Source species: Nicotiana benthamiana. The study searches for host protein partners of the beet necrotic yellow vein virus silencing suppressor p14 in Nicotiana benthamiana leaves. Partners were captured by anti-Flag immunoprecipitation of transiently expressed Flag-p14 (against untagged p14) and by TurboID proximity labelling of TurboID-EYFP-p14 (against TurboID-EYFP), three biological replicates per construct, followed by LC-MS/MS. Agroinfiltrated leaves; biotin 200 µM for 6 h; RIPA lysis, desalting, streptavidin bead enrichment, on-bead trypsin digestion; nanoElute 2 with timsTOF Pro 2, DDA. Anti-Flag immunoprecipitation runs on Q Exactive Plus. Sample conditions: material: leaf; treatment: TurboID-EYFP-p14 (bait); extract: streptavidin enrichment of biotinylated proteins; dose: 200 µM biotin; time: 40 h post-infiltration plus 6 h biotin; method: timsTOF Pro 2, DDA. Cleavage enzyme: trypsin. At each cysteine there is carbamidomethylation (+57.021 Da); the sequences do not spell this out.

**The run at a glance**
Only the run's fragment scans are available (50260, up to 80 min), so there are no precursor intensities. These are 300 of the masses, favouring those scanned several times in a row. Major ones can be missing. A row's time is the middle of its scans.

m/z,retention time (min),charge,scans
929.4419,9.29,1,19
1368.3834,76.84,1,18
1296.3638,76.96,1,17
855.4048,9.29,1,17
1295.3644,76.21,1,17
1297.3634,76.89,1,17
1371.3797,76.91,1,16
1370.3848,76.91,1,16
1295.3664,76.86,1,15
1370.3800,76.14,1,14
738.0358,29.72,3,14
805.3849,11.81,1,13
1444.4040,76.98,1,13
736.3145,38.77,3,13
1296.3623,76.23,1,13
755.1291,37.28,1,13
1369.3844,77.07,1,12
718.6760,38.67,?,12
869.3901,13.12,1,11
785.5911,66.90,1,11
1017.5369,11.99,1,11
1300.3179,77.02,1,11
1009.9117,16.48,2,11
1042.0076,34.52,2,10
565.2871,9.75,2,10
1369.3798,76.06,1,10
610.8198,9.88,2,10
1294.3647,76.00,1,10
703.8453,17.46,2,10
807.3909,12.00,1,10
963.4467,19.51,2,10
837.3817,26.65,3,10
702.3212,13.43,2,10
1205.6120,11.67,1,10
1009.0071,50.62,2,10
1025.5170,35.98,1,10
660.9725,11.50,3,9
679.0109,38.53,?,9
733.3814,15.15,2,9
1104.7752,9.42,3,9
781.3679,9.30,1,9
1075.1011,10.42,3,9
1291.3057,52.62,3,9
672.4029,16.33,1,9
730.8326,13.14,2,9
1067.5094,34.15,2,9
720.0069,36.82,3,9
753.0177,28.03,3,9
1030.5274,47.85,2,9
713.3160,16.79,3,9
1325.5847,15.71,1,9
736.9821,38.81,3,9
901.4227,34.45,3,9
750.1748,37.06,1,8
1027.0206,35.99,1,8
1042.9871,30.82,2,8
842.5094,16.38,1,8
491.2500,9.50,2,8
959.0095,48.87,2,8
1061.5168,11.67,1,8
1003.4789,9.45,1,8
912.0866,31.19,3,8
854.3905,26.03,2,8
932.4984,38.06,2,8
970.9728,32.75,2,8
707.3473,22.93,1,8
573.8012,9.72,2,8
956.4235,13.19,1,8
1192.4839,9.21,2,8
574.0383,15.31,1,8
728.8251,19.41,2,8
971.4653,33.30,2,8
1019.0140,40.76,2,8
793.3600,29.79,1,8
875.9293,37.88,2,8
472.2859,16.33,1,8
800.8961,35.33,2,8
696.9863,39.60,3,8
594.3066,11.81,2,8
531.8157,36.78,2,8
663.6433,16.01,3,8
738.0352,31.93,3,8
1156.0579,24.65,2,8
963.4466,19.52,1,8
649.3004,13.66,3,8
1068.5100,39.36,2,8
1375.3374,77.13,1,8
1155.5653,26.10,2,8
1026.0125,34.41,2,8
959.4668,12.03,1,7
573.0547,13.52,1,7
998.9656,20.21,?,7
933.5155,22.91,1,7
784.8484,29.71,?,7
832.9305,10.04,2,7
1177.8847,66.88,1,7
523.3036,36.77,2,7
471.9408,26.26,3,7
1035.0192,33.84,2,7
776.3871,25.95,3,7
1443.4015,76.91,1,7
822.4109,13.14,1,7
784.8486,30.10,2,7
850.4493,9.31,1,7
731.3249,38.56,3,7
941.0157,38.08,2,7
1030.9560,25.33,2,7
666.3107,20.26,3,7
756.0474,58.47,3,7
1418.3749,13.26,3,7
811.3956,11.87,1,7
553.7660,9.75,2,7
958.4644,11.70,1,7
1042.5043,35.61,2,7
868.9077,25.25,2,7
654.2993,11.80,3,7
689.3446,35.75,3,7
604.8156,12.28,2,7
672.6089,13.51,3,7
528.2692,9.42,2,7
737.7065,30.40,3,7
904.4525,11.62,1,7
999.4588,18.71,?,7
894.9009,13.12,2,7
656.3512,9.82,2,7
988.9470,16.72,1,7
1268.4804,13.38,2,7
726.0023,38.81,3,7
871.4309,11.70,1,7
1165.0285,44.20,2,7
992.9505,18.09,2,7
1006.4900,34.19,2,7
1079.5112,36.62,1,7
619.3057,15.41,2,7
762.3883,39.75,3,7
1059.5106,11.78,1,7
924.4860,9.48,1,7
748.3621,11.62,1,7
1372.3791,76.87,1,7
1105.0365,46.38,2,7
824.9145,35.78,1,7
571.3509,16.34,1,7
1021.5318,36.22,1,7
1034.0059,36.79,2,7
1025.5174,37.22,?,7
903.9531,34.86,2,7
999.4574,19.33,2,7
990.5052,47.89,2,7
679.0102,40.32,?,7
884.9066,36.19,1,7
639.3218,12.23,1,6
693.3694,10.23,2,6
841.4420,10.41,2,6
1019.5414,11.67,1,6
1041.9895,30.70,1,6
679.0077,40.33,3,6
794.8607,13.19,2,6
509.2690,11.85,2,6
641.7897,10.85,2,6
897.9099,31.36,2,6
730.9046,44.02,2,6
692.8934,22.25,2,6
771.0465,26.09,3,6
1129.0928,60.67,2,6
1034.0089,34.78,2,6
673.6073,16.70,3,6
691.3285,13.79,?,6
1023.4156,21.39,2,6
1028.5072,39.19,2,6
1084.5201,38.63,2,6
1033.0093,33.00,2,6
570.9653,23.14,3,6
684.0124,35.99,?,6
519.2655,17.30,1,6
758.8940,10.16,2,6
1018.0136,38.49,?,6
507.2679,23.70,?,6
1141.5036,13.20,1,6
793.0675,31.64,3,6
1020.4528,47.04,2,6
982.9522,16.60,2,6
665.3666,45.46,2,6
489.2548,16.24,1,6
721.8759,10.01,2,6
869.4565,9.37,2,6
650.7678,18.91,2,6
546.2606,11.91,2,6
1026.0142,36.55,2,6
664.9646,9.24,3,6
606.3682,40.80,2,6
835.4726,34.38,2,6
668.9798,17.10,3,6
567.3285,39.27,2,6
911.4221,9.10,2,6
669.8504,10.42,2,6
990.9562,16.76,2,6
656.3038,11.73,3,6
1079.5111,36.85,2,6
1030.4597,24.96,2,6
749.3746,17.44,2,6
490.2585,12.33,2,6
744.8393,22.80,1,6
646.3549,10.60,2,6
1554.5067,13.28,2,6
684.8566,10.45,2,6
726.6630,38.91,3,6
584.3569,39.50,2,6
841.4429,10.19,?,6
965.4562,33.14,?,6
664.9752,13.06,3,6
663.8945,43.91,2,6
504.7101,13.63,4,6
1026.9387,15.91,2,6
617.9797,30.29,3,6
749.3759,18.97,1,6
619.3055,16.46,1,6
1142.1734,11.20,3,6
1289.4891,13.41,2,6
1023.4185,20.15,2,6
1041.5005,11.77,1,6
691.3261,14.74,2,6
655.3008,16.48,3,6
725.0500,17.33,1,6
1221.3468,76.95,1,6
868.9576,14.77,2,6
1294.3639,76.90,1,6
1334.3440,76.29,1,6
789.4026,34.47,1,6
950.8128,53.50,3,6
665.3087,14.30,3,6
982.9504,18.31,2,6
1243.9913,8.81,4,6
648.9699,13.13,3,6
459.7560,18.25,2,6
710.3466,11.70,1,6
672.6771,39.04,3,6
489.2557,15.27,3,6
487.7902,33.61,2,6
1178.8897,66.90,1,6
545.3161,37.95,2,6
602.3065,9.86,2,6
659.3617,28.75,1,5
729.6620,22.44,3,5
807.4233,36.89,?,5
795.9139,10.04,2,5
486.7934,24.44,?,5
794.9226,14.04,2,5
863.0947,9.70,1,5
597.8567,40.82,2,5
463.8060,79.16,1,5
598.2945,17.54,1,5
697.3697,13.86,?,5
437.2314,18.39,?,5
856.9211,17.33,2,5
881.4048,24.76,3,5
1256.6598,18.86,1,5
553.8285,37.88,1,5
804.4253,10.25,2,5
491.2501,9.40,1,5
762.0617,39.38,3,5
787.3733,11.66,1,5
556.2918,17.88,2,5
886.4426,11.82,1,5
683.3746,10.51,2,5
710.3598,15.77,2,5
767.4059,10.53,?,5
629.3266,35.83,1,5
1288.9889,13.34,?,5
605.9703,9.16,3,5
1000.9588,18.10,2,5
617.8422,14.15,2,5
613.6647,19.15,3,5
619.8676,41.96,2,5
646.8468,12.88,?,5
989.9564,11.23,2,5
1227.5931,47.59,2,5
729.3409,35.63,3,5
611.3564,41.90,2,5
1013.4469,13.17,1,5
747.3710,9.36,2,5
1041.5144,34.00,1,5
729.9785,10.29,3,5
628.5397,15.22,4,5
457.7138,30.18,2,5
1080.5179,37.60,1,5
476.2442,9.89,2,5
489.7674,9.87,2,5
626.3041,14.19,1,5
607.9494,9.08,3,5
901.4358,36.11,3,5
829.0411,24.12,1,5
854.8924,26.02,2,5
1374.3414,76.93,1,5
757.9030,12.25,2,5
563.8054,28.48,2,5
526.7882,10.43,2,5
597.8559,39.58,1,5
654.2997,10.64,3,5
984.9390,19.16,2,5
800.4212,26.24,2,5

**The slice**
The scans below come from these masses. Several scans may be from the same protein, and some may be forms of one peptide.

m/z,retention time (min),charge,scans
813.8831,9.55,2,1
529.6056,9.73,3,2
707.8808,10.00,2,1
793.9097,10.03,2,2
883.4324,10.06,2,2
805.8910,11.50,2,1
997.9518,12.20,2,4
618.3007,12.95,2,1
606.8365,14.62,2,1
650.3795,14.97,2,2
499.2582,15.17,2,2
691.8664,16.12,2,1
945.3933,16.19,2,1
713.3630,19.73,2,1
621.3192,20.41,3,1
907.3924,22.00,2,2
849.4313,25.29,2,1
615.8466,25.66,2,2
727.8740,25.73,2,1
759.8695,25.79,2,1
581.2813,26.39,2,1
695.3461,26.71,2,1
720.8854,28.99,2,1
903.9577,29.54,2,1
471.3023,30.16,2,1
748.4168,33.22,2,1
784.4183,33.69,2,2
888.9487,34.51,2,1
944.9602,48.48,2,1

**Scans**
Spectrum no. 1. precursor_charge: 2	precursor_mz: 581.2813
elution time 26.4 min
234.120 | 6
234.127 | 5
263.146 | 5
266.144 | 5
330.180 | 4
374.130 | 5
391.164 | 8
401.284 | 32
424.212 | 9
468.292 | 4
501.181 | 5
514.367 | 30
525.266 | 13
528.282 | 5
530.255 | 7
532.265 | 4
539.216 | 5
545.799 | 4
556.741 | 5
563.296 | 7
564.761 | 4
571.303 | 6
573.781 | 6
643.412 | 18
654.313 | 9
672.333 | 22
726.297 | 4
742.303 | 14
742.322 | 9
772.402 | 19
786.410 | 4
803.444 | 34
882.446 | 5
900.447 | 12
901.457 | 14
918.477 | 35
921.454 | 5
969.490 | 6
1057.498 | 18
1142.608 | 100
Top hit: NFEVFTNYK (strong)
Peak labels: a2 = 234.127, b3-NH3 = 374.130, b3 = 391.164, y3 = 424.212, y4 = 525.266, y5-H2O = 654.313, y5 = 672.333, y7-H2O = 882.446, y7 = 900.447, y7 iso1 = 901.457
Likely co-fragmented peptide: QLDCEILIR, 2+, precursor 580.31. Ions: y3 = 401.284, y4 = 514.367, y5 = 643.412, y6 = 803.444

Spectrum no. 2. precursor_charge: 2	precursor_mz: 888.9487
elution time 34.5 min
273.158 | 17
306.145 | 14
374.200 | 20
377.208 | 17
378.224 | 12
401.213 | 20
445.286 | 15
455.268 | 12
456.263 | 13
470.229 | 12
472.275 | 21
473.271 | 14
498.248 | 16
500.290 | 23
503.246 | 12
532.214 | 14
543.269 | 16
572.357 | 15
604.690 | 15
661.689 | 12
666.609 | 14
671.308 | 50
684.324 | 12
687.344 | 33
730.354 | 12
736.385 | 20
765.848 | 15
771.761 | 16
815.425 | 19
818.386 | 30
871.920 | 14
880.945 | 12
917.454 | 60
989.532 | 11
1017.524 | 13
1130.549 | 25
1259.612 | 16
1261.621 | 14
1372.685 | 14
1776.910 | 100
Top hit: FGTVLENVVFEEHTR (very strong)
Peak labels: b3 = 306.145, b5-H2O = 500.290, y5 = 671.308, y12(2+) = 736.385, y14(2+) = 815.425, y6 = 818.386, y7 = 917.454, y9 = 1130.549, y10 = 1259.612, y11 = 1372.685, p = 1776.910

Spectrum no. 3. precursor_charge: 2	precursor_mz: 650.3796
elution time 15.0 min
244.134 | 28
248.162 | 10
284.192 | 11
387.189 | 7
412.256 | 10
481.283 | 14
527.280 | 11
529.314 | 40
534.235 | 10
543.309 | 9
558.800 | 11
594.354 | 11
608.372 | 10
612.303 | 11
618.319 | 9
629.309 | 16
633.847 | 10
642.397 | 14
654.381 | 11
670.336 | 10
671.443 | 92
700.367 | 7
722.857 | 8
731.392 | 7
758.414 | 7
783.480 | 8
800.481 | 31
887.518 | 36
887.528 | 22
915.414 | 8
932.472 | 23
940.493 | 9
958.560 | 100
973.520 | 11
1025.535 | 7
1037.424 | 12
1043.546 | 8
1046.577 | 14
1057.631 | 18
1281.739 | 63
Top hit: EIVASEPSVLKK (very strong)
Peak labels: internal VASE = 387.189, y10(2+) = 529.314, b6 = 629.309, y6 = 671.443, y7 = 800.481, y8 = 887.518, y9 = 958.560, b10 = 1025.535, y10 = 1057.631

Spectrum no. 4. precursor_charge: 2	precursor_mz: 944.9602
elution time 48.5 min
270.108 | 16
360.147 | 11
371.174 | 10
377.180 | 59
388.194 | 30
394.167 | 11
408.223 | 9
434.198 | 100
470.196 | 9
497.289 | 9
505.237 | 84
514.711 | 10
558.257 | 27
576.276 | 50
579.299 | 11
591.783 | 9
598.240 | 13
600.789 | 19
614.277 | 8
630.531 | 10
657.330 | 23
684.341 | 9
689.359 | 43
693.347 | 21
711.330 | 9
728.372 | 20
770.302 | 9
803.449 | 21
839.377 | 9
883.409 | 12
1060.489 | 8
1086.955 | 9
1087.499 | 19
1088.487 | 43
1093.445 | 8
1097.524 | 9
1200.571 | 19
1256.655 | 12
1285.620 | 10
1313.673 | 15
Top hit: IGTDNNLTEEILAAGPNF (strong)
Peak labels: y3 = 377.180, y4 = 434.198, y5 = 505.237, y6 = 576.276, b6-NH3 = 598.240, y7 = 689.359, b7-NH3 = 711.330, b10 = 1087.499, b11 = 1200.571, y12-H2O = 1256.655, b12 = 1313.673

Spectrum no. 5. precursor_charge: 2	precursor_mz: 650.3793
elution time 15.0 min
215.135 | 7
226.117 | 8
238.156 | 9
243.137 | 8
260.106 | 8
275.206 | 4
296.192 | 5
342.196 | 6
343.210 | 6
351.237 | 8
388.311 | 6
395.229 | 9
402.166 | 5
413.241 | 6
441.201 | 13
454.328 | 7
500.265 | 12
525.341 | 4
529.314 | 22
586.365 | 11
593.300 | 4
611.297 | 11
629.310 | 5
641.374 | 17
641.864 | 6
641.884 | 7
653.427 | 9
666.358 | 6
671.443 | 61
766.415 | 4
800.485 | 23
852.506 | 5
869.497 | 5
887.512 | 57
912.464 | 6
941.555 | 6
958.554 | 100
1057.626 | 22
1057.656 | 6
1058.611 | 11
The same precursor as scan 3 and at about the same time. The peaks in common include that scan's b6, y6, y7, y8, y9, y10 and y10(2+).
Top hit: EIVASEPSVLKK (very strong)
Peak labels: a2 = 215.135, b2 = 243.137, y2 = 275.206, b3 = 342.196, b4-H2O = 395.229, b4 = 413.241, b5 = 500.265, internal PSVLK = 525.341, y10(2+) = 529.314, b6-H2O = 611.297, b6 = 629.310, p-H2O(2+) = 641.374, p-NH3(2+) = 641.864, y6-H2O = 653.427, y6 = 671.443, y7 = 800.485, y8-H2O = 869.497, y8 = 887.512, b9 = 912.464, y9 = 958.554, y10 = 1057.626

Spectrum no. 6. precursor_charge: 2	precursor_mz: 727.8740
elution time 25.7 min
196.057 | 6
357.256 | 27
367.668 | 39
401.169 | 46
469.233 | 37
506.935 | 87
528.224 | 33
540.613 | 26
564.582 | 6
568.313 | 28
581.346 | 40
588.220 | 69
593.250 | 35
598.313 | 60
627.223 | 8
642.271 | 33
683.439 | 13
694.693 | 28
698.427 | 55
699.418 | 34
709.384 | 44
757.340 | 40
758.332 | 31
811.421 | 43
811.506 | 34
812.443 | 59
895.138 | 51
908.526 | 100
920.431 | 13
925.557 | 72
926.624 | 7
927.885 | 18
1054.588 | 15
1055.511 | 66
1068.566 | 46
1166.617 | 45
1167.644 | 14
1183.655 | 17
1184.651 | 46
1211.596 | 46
Top hit: GVDEENIVQNLPK (very strong)
Peak labels: y3 = 357.256, b4 = 401.169, b6-NH3 = 627.223, y6 = 698.427, b7 = 757.340, y7 = 811.506, y8-NH3 = 908.526, y8 = 925.557, y9 = 1054.588, y10-NH3 = 1166.617, y10 = 1183.655, b11 = 1211.596

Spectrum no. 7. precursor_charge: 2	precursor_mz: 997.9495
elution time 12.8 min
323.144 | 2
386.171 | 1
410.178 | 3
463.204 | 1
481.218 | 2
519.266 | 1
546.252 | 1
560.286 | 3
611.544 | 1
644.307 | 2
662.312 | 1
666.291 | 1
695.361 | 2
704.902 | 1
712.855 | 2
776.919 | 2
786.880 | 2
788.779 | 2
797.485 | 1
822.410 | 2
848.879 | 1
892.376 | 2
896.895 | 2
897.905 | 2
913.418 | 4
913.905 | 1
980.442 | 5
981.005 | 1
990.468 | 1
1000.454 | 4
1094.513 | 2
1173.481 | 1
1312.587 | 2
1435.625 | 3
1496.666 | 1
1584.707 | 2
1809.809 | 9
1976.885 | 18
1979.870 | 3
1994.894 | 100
Top hit: not identified

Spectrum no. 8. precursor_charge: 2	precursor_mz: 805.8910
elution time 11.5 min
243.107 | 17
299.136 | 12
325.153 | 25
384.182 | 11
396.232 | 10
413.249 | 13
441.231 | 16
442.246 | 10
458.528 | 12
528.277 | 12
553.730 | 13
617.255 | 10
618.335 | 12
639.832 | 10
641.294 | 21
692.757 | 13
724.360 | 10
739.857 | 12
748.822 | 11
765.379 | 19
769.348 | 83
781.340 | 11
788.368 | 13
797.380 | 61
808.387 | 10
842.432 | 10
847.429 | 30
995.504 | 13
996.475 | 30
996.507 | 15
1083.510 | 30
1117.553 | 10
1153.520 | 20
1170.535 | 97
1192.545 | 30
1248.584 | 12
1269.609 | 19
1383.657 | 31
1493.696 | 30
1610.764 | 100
Top hit: VQNVSSNIQYDSTR (very strong)
Peak labels: internal QN = 243.107, b3-NH3 = 325.153, b5 = 528.277, y5 = 641.294, y6 = 769.348, p-NH3(2+) = 797.380, b8 = 842.432, y8 = 996.475, y9 = 1083.510, y10-NH3 = 1153.520, y10 = 1170.535, b11 = 1248.584, y11 = 1269.609, y12 = 1383.657, y13-H2O = 1493.696

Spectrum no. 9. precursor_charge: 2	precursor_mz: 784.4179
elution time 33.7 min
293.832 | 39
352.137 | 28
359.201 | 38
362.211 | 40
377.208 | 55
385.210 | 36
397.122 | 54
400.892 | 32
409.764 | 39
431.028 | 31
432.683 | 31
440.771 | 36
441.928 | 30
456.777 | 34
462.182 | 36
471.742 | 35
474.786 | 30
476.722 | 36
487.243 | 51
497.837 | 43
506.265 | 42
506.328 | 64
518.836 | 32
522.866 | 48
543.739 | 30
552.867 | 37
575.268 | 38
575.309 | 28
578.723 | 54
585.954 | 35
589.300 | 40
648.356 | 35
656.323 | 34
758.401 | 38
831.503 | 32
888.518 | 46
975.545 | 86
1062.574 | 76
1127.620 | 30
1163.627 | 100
Top hit: GSFITSSGALATLSGAK (strong)
Peak labels: internal FIT = 362.211, b5 = 506.265, y9 = 831.503, y10 = 888.518, y11 = 975.545, y12 = 1062.574, y13 = 1163.627

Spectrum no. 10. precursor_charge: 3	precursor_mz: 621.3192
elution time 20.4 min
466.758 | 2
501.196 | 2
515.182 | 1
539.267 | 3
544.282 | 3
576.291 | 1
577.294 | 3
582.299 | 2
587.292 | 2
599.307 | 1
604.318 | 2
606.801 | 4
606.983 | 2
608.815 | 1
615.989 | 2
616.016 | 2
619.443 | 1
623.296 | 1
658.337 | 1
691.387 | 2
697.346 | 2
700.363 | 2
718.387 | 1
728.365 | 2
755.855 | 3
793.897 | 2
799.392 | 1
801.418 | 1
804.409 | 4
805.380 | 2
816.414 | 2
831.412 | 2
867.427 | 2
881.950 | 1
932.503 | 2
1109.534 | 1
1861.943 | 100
Top hit: VVRDETTEKDLWWGK (strong)
Peak labels: y7(2+) = 466.758, y4 = 576.291, b5-NH3 = 582.299, b10(2+) = 587.292, b5 = 599.307, b6 = 700.363, b12-NH3(2+) = 728.365, b7 = 801.418, y6 = 804.409, y14(2+) = 881.950, y7 = 932.503, p = 1861.943

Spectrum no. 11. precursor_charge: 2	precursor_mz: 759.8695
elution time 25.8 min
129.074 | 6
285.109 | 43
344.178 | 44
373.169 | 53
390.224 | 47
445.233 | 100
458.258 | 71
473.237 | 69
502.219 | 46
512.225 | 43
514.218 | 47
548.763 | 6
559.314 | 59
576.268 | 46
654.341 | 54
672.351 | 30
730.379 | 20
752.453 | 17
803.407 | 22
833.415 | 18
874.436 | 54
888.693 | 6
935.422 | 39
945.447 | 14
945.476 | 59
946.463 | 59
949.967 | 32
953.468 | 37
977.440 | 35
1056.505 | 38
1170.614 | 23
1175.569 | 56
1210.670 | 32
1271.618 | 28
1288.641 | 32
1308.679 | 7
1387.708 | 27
Top hit: TEITEAAMELGPEK (very strong)
Peak labels: b3 = 344.178, b4 = 445.233, y9(2+) = 473.237, y6-H2O = 654.341, y6 = 672.351, y7 = 803.407, y8 = 874.436, y9 = 945.476, y10-H2O = 1056.505, y11 = 1175.569, y12-NH3 = 1271.618, y12 = 1288.641

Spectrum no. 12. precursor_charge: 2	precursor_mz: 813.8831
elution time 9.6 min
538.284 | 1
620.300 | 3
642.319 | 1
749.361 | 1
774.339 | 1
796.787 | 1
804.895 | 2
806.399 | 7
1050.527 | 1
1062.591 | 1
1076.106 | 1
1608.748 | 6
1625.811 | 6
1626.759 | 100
Top hit: EVDYADKSVTENTR (strong)
Peak labels: y5 = 620.300, y11(2+) = 642.319, y13(2+) = 749.361, y7 = 806.399, p = 1626.759

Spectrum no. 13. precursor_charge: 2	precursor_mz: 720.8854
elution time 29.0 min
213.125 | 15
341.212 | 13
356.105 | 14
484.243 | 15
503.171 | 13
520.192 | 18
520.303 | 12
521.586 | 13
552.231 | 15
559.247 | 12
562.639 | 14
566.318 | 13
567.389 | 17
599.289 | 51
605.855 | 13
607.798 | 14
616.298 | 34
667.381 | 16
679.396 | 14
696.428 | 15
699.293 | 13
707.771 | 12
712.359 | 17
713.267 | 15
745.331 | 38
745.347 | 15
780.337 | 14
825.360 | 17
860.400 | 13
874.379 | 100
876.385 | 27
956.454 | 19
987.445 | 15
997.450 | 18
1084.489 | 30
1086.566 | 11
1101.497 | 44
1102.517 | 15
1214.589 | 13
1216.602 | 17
Top hit: LLINLEEDEQPK (very strong)
Peak labels: y4-NH3 = 484.243, b5 = 567.389, y10-NH3(2+) = 599.289, y10(2+) = 607.798, y5 = 616.298, b6-NH3 = 679.396, b6 = 696.428, p-NH3(2+) = 712.359, y6 = 745.331, y7 = 874.379, y8 = 987.445, y9-NH3 = 1084.489, y9 = 1101.497, y10 = 1214.589

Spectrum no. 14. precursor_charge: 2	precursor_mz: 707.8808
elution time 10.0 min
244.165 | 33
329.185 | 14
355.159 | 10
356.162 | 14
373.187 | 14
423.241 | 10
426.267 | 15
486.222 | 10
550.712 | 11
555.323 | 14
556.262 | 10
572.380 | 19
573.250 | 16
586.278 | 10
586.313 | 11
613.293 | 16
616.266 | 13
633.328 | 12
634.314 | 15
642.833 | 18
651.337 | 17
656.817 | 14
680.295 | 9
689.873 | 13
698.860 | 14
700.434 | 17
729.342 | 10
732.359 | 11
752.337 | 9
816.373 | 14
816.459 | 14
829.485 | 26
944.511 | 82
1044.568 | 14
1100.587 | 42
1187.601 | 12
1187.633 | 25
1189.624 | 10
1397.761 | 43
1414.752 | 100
Top hit: LNSGVDEQLSKPK (very strong)
Peak labels: y2 = 244.165, internal QLS = 329.185, b4-NH3 = 355.159, internal DEQL = 486.222, y5 = 572.380, b6 = 586.278, b11(2+) = 586.313, y12-NH3(2+) = 642.833, y12(2+) = 651.337, y6 = 700.434, y7 = 829.485, y8 = 944.511, y10 = 1100.587, y11 = 1187.633, p = 1414.752

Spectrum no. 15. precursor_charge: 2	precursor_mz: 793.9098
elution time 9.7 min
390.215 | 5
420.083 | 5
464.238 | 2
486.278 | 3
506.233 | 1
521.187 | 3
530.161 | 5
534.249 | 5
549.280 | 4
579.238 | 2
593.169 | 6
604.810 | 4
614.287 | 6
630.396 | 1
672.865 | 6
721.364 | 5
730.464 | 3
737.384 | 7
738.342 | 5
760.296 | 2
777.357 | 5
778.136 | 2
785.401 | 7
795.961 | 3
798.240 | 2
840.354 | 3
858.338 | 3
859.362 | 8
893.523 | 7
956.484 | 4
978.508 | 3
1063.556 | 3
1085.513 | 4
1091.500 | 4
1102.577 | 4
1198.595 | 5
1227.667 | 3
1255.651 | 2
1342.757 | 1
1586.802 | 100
Top hit: (+42.01)-AENKEEDVKLGANK (very strong)
Peak labels: b9-H2O(2+) = 534.249, b5 = 614.287, y6 = 630.396, y12(2+) = 672.865, y13(2+) = 737.384, p-NH3(2+) = 785.401, b7 = 858.338, b9 = 1085.513, y10 = 1102.577, b10 = 1198.595, p = 1586.802

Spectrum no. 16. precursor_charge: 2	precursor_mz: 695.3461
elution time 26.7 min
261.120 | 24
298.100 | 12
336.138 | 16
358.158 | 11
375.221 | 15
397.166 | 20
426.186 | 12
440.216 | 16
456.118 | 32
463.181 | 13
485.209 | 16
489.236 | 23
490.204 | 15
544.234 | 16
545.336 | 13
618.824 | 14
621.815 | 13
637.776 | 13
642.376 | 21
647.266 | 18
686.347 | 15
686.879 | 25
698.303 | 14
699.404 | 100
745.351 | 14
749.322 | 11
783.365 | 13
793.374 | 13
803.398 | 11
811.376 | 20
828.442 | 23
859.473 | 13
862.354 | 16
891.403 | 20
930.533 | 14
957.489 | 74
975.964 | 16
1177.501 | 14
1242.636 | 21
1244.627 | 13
Top hit: FGEVEEGPLGLDK (very strong)
Peak labels: internal EVE = 358.158, y3 = 375.221, b5-H2O = 544.234, y5 = 545.336, y12(2+) = 621.815, y6 = 642.376, p-H2O(2+) = 686.347, y7 = 699.404, y8 = 828.442, y9 = 957.489, y12 = 1242.636

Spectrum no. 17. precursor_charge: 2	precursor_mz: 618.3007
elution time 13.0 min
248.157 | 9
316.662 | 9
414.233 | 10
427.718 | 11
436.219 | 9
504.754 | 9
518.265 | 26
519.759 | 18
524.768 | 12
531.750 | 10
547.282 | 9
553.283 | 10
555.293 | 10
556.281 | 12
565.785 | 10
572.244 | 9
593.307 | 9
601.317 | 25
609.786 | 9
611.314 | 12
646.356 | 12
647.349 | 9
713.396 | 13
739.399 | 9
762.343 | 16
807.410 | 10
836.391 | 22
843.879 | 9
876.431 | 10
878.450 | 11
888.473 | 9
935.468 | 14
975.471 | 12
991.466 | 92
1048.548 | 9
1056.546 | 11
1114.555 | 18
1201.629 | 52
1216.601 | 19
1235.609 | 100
Top hit: MIDETQETLR (strong)
Peak labels: b5-H2O = 572.244, p-NH3(2+) = 609.786, y5 = 646.356, y7 = 876.431, y8 = 991.466

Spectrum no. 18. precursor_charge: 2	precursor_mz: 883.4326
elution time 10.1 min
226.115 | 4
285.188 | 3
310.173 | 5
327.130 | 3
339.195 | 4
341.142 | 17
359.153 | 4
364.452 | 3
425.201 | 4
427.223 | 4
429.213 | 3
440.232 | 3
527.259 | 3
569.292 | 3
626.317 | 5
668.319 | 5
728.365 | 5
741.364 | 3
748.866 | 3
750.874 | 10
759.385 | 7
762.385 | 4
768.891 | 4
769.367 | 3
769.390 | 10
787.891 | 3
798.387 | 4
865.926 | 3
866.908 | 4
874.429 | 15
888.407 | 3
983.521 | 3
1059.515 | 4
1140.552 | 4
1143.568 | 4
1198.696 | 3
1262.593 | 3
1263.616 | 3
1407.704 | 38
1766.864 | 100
Top hit: ETQPLGTAAQTDKDYK (very strong)
Peak labels: y2 = 310.173, b3-H2O = 341.142, b3 = 359.153, y3 = 425.201, b5 = 569.292, b6 = 626.317, y5 = 668.319, y14-H2O(2+) = 759.385, y6 = 769.367, b8 = 798.387, p-H2O(2+) = 874.429, y10 = 1140.552, y13 = 1407.704

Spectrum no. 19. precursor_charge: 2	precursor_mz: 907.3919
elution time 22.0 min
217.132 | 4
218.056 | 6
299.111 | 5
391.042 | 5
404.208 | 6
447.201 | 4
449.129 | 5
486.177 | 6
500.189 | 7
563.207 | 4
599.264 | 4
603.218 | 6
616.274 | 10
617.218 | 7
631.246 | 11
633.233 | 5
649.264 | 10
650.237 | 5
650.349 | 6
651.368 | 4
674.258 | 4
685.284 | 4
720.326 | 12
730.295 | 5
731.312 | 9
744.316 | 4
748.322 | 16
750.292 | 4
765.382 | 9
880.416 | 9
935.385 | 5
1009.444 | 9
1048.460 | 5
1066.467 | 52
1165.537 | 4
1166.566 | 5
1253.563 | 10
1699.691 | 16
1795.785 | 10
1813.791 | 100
Top hit: IMDSDSVGEDDFVGEAK (strong)
Peak labels: y4 = 404.208, b6-H2O = 631.246, y6 = 650.349, a7 = 720.326, b7-H2O = 730.295, b7 = 748.322, y7 = 765.382, y8 = 880.416, y9 = 1009.444, y10-H2O = 1048.460, y10 = 1066.467, y11 = 1165.537

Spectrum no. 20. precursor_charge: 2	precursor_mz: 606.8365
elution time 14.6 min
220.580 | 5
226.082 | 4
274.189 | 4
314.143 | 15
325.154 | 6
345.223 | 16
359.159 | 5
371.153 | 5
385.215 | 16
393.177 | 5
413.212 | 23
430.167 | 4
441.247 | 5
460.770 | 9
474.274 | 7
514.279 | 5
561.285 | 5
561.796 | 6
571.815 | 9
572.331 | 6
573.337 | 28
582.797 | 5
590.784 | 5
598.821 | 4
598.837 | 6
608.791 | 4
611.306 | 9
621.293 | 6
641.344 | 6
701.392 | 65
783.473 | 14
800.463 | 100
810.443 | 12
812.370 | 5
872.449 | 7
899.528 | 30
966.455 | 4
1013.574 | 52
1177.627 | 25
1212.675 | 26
Top hit: AQNVVQVEAVR (very strong)
Peak labels: y2 = 274.189, b3 = 314.143, y3 = 345.223, b4 = 413.212, internal QNVV = 441.247, y4 = 474.274, y5 = 573.337, y6 = 701.392, y7 = 800.463, y8 = 899.528, y9 = 1013.574, p = 1212.675

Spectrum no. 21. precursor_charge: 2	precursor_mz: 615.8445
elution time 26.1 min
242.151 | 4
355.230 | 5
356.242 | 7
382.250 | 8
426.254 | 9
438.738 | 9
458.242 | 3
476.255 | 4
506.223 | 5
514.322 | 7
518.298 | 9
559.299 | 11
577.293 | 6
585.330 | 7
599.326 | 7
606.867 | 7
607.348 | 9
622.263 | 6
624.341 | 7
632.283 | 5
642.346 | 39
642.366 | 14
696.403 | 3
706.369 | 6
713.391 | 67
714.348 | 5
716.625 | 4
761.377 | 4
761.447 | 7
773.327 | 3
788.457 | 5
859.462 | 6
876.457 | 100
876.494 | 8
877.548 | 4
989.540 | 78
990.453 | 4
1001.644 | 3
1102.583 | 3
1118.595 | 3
Top hit: IQIYAGDVVPR (very strong)
Peak labels: b2 = 242.151, b3 = 355.230, y8(2+) = 438.738, b4 = 518.298, y10(2+) = 559.299, y5 = 585.330, y6-H2O = 624.341, y6 = 642.366, y7 = 713.391, b7 = 761.377, y8 = 876.457, y9 = 989.540

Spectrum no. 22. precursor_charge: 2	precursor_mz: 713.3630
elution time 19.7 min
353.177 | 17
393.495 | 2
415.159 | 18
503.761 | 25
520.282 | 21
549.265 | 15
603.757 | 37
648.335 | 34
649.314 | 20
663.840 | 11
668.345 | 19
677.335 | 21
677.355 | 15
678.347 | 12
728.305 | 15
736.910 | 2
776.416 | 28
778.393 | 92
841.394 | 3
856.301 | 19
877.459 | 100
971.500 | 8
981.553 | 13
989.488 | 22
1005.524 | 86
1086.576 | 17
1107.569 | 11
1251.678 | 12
Top hit: SSFVQVTDSSQLK (strong)
Peak labels: b5 = 549.265, b6 = 648.335, y6 = 677.355, y7 = 778.393, y8 = 877.459, y9 = 1005.524, y10-H2O = 1086.576, y11 = 1251.678

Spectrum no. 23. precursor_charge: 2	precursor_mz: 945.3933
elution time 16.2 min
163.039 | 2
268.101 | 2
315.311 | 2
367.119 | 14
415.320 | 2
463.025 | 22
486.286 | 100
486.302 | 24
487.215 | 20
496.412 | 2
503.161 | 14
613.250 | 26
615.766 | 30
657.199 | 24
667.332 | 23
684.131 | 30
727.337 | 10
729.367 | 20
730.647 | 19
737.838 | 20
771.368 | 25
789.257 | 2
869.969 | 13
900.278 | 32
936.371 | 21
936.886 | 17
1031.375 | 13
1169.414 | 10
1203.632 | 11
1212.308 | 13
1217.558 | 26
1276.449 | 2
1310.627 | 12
Top hit: EGGGDEEEDLEDEPLEK (weak)
Peak labels: y4 = 486.286, internal DEEE = 503.161, y12(2+) = 737.838, b9-H2O = 900.278, p-H2O(2+) = 936.371, p-NH3(2+) = 936.886, b10 = 1031.375

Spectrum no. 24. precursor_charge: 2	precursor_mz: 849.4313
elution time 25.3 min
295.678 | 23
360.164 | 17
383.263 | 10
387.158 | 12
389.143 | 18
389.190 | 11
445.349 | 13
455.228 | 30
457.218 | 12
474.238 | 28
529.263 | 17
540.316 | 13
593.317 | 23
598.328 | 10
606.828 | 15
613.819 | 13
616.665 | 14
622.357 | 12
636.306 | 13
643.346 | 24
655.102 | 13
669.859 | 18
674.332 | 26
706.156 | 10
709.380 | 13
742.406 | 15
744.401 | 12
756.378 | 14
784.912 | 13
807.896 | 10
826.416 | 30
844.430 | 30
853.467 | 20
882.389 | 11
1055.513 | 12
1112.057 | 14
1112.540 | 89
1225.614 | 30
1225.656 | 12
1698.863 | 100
Top hit: EMVILGTQYAGEMKK (very strong)
Peak labels: b3 = 360.164, internal VILG = 383.263, b4-H2O = 455.228, b6 = 643.346, y12(2+) = 669.859, b7 = 744.401, y14(2+) = 784.912, y7 = 826.416, y9 = 1055.513, y10 = 1112.540, y11 = 1225.614

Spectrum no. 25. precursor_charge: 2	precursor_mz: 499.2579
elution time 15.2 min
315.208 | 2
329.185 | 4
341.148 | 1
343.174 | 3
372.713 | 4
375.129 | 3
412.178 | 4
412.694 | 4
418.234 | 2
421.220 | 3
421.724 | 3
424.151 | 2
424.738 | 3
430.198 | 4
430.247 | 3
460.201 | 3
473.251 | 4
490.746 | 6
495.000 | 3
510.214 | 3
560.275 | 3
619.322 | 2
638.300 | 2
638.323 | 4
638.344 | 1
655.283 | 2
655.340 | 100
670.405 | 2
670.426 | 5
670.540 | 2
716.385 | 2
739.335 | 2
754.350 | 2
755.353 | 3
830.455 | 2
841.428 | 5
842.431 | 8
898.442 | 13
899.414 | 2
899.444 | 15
Top hit: VGWPENAPK (very strong)
Peak labels: y3 = 315.208, internal PEN = 341.148, b3 = 343.174, y7-NH3(2+) = 412.694, y7(2+) = 421.220, y7(2+) iso1 = 421.724, p-NH3(2+) = 490.746, y6-NH3 = 638.323, y6 = 655.340, b7 = 754.350, y7 = 841.428, y8 = 898.442, y8 iso1 = 899.444

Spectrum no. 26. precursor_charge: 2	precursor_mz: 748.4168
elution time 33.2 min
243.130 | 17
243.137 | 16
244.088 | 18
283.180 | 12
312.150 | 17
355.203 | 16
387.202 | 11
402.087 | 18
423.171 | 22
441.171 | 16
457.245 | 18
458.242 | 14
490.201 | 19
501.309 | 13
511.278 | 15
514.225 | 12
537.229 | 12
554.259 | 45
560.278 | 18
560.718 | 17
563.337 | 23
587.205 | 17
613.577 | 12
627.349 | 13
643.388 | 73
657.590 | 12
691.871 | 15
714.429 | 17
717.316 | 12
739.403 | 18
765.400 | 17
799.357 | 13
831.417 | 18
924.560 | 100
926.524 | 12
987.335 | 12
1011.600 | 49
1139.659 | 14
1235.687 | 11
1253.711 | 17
Top hit: LEGGGASPLAAAAAIAR (very strong)
Peak labels: b2 = 243.137, y5 = 501.309, b7-H2O = 554.259, y15(2+) = 627.349, y7 = 643.388, y16(2+) = 691.871, y8 = 714.429, p-H2O(2+) = 739.403, y10 = 924.560, y11 = 1011.600, y13 = 1139.659, y15-H2O = 1235.687, y15 = 1253.711

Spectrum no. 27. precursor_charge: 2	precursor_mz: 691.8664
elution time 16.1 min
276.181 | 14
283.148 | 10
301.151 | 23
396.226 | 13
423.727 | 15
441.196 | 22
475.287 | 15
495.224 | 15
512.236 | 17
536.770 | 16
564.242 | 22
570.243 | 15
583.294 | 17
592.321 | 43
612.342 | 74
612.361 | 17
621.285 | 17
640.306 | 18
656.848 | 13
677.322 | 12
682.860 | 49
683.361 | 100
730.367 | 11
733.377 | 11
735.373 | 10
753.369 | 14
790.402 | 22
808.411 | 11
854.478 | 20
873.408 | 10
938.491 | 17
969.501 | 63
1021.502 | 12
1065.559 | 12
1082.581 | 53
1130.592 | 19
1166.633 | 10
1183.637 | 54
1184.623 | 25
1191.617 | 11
Top hit: AQTLDELHSLQK (very strong)
Peak labels: b3 = 301.151, b4-H2O = 396.226, y4 = 475.287, internal DELH = 495.224, b5-NH3 = 512.236, y10(2+) = 592.321, y5 = 612.342, b6-H2O = 640.306, p-H2O(2+) = 682.860, p-NH3(2+) = 683.361, b7-H2O = 753.369, y7 = 854.478, y8 = 969.501, y9-NH3 = 1065.559, y9 = 1082.581, y10 = 1183.637

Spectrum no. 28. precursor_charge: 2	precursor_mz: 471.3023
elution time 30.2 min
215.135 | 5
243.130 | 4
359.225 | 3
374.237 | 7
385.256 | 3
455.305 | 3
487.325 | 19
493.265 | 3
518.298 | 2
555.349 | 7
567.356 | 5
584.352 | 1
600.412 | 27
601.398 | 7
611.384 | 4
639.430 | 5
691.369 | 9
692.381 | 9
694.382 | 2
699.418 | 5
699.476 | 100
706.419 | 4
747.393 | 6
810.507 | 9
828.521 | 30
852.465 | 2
Top hit: LEVLLVGAK (very strong)
Peak labels: a2 = 215.135, b2 = 243.130, y4 = 374.237, y5 = 487.325, y6 = 600.412, y7 = 699.476, y8-H2O = 810.507, y8 = 828.521

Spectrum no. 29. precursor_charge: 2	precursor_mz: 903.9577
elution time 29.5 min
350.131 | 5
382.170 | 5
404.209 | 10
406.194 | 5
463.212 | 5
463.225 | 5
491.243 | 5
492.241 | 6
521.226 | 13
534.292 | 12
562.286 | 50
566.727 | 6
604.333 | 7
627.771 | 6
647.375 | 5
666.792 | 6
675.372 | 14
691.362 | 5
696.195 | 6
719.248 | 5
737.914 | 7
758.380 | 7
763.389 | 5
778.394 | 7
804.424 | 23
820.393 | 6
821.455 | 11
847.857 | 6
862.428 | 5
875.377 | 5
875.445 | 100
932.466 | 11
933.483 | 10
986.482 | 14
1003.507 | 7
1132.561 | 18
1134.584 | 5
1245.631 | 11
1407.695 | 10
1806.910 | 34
Top hit: AVIDYLEQPSSLSQEK (very strong)
Peak labels: y3 = 404.209, internal YLE = 406.194, y4 = 491.243, internal DYLE = 521.226, a5 = 534.292, b5 = 562.286, y5 = 604.333, a6 = 647.375, b6 = 675.372, y6 = 691.362, y7 = 778.394, b7 = 804.424, y8 = 875.445, b8 = 932.466, y9-NH3 = 986.482, y9 = 1003.507, y10 = 1132.561, y11 = 1245.631, p = 1806.910

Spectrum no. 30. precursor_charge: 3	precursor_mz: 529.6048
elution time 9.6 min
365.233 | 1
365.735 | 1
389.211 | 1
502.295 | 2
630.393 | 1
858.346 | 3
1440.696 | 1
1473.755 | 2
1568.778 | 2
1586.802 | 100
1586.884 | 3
Top hit: (+42.01)-AENKEEDVKLGANK (strong)
Peak labels: y7(2+) = 365.233, y4 = 389.211, y5 = 502.295, y6 = 630.393, b7 = 858.346, b13 = 1440.696, y13 = 1473.755, p = 1586.802

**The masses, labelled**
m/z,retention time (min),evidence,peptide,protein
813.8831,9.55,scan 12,EVDYADKSVTENTR,phosphoenolpyruvate carboxykinase (ATP) (A0A1U7XED9)
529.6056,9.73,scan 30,(+42.01)-AENKEEDVKLGANK,Aquaporin PIP1 2b (A0A0A8WHB3)
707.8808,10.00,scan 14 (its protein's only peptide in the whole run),LNSGVDEQLSKPK,HECT-type E3 ubiquitin transferase (A0A1U7WBQ1) (rests on one peptide)
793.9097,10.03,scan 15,(+42.01)-AENKEEDVKLGANK,Aquaporin PIP1 2b (A0A0A8WHB3)
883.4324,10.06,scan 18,ETQPLGTAAQTDKDYK,Aquaporin PIP1 2b (A0A0A8WHB3)
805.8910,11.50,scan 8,VQNVSSNIQYDSTR,ycf2-A
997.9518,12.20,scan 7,unassigned,-
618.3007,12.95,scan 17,MIDETQETLR,non-specific serine/threonine protein kinase (A0A1U7VUV3)
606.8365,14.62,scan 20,AQNVVQVEAVR,Uncharacterized protein LOC104244760 (A0A1U7YI91)
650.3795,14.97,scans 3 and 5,EIVASEPSVLKK,Uncharacterized protein LOC104234327 (A0A1U7XI84)
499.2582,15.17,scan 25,VGWPENAPK,Haloacid dehalogenase-like hydrolase domain-containing protein At3g48420 (A0A1U7XN87)
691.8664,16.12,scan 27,AQTLDELHSLQK,phosphoenolpyruvate carboxykinase (ATP) (A0A1U7XED9)
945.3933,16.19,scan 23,EGGGDEEEDLEDEPLEK (uncertain),"UBP1-associated protein 2B-like (A0A1U7W8Y9), if the peptide is right"
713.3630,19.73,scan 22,SSFVQVTDSSQLK,ycf2-A
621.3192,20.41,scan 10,VVRDETTEKDLWWGK,phosphoenolpyruvate carboxykinase (ATP) (A0A1U7XED9)
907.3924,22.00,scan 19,IMDSDSVGEDDFVGEAK,Elicitor-responsive protein 3 (A0A1U7WUV8)
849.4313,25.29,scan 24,EMVILGTQYAGEMKK,phosphoenolpyruvate carboxykinase (ATP) (A0A1U7XED9)
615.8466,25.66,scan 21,IQIYAGDVVPR,Haloacid dehalogenase-like hydrolase domain-containing protein At3g48420 (A0A1U7XN87)
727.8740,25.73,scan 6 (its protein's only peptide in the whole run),GVDEENIVQNLPK,Probable cyclic nucleotide-gated ion channel 5 (A0A1U7Y787) (rests on one peptide)
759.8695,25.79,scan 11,TEITEAAMELGPEK,Uncharacterized protein LOC104244760 (A0A1U7YI91)
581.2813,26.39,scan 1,NFEVFTNYK,phosphoenolpyruvate carboxykinase (ATP) (A0A1U7XED9)
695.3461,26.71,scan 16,FGEVEEGPLGLDK,UBP1-associated protein 2B-like (A0A1U7W8Y9)
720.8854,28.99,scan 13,LLINLEEDEQPK,non-specific serine/threonine protein kinase (A0A1U7VUV3)
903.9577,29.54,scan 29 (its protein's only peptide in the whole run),AVIDYLEQPSSLSQEK,Replication protein A 32 kDa subunit A-like (A0A1U7XBQ3) (rests on one peptide)
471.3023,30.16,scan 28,LEVLLVGAK,Elicitor-responsive protein 3 (A0A1U7WUV8)
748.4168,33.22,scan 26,LEGGGASPLAAAAAIAR,"Protein ACCUMULATION AND REPLICATION OF CHLOROPLASTS 6, chloroplastic (A0A1U7VZB2)"
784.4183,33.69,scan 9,GSFITSSGALATLSGAK,phosphoenolpyruvate carboxykinase (ATP) (A0A1U7XED9)
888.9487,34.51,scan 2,FGTVLENVVFEEHTR,phosphoenolpyruvate carboxykinase (ATP) (A0A1U7XED9)
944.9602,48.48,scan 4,IGTDNNLTEEILAAGPNF,phosphoenolpyruvate carboxykinase (ATP) (A0A1U7XED9)

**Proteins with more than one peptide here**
- Scans 1, 2, 4, 9, 10, 12, 24 and 27: 8 peptides of phosphoenolpyruvate carboxykinase (ATP) (LOC104235885, A0A1U7XED9, Nicotiana sylvestris). These scans cover residues 44-55, 161-177, 187-201, 311-325, 418-446 and 636-662 of its 662 residues.
- Scans 8 and 22: 2 peptides of Protein Ycf2 (ycf2-A, Q3C1N4, Nicotiana sylvestris). These scans cover residues 368-394 of its 2280 residues.
- Scans 11 and 20: 2 peptides of Uncharacterized protein LOC104244760 (LOC104244760, A0A1U7YI91, Nicotiana sylvestris). These scans cover residues 86-96 and 128-141 of its 184 residues.
- Scans 13 and 17: 2 peptides of non-specific serine/threonine protein kinase (LOC104222130, A0A1U7VUV3, Nicotiana sylvestris). These scans cover residues 455-466 and 676-685 of its 714 residues.
- Scans 15, 18 and 30: 2 peptides of Aquaporin PIP1 2b (LOC107779998, A0A0A8WHB3, Nicotiana tabacum). These scans cover residues 2-15 and 18-33 of its 287 residues.
- Scans 19 and 28: 2 peptides of Elicitor-responsive protein 3 (LOC104231140, A0A1U7WUV8, Nicotiana sylvestris). These scans cover residues 6-14 and 71-87 of its 147 residues.
- Scans 21 and 25: 2 peptides of Haloacid dehalogenase-like hydrolase domain-containing protein At3g48420 (LOC104238432, A0A1U7XN87, Nicotiana sylvestris). These scans cover residues 135-143 and 219-229 of its 317 residues.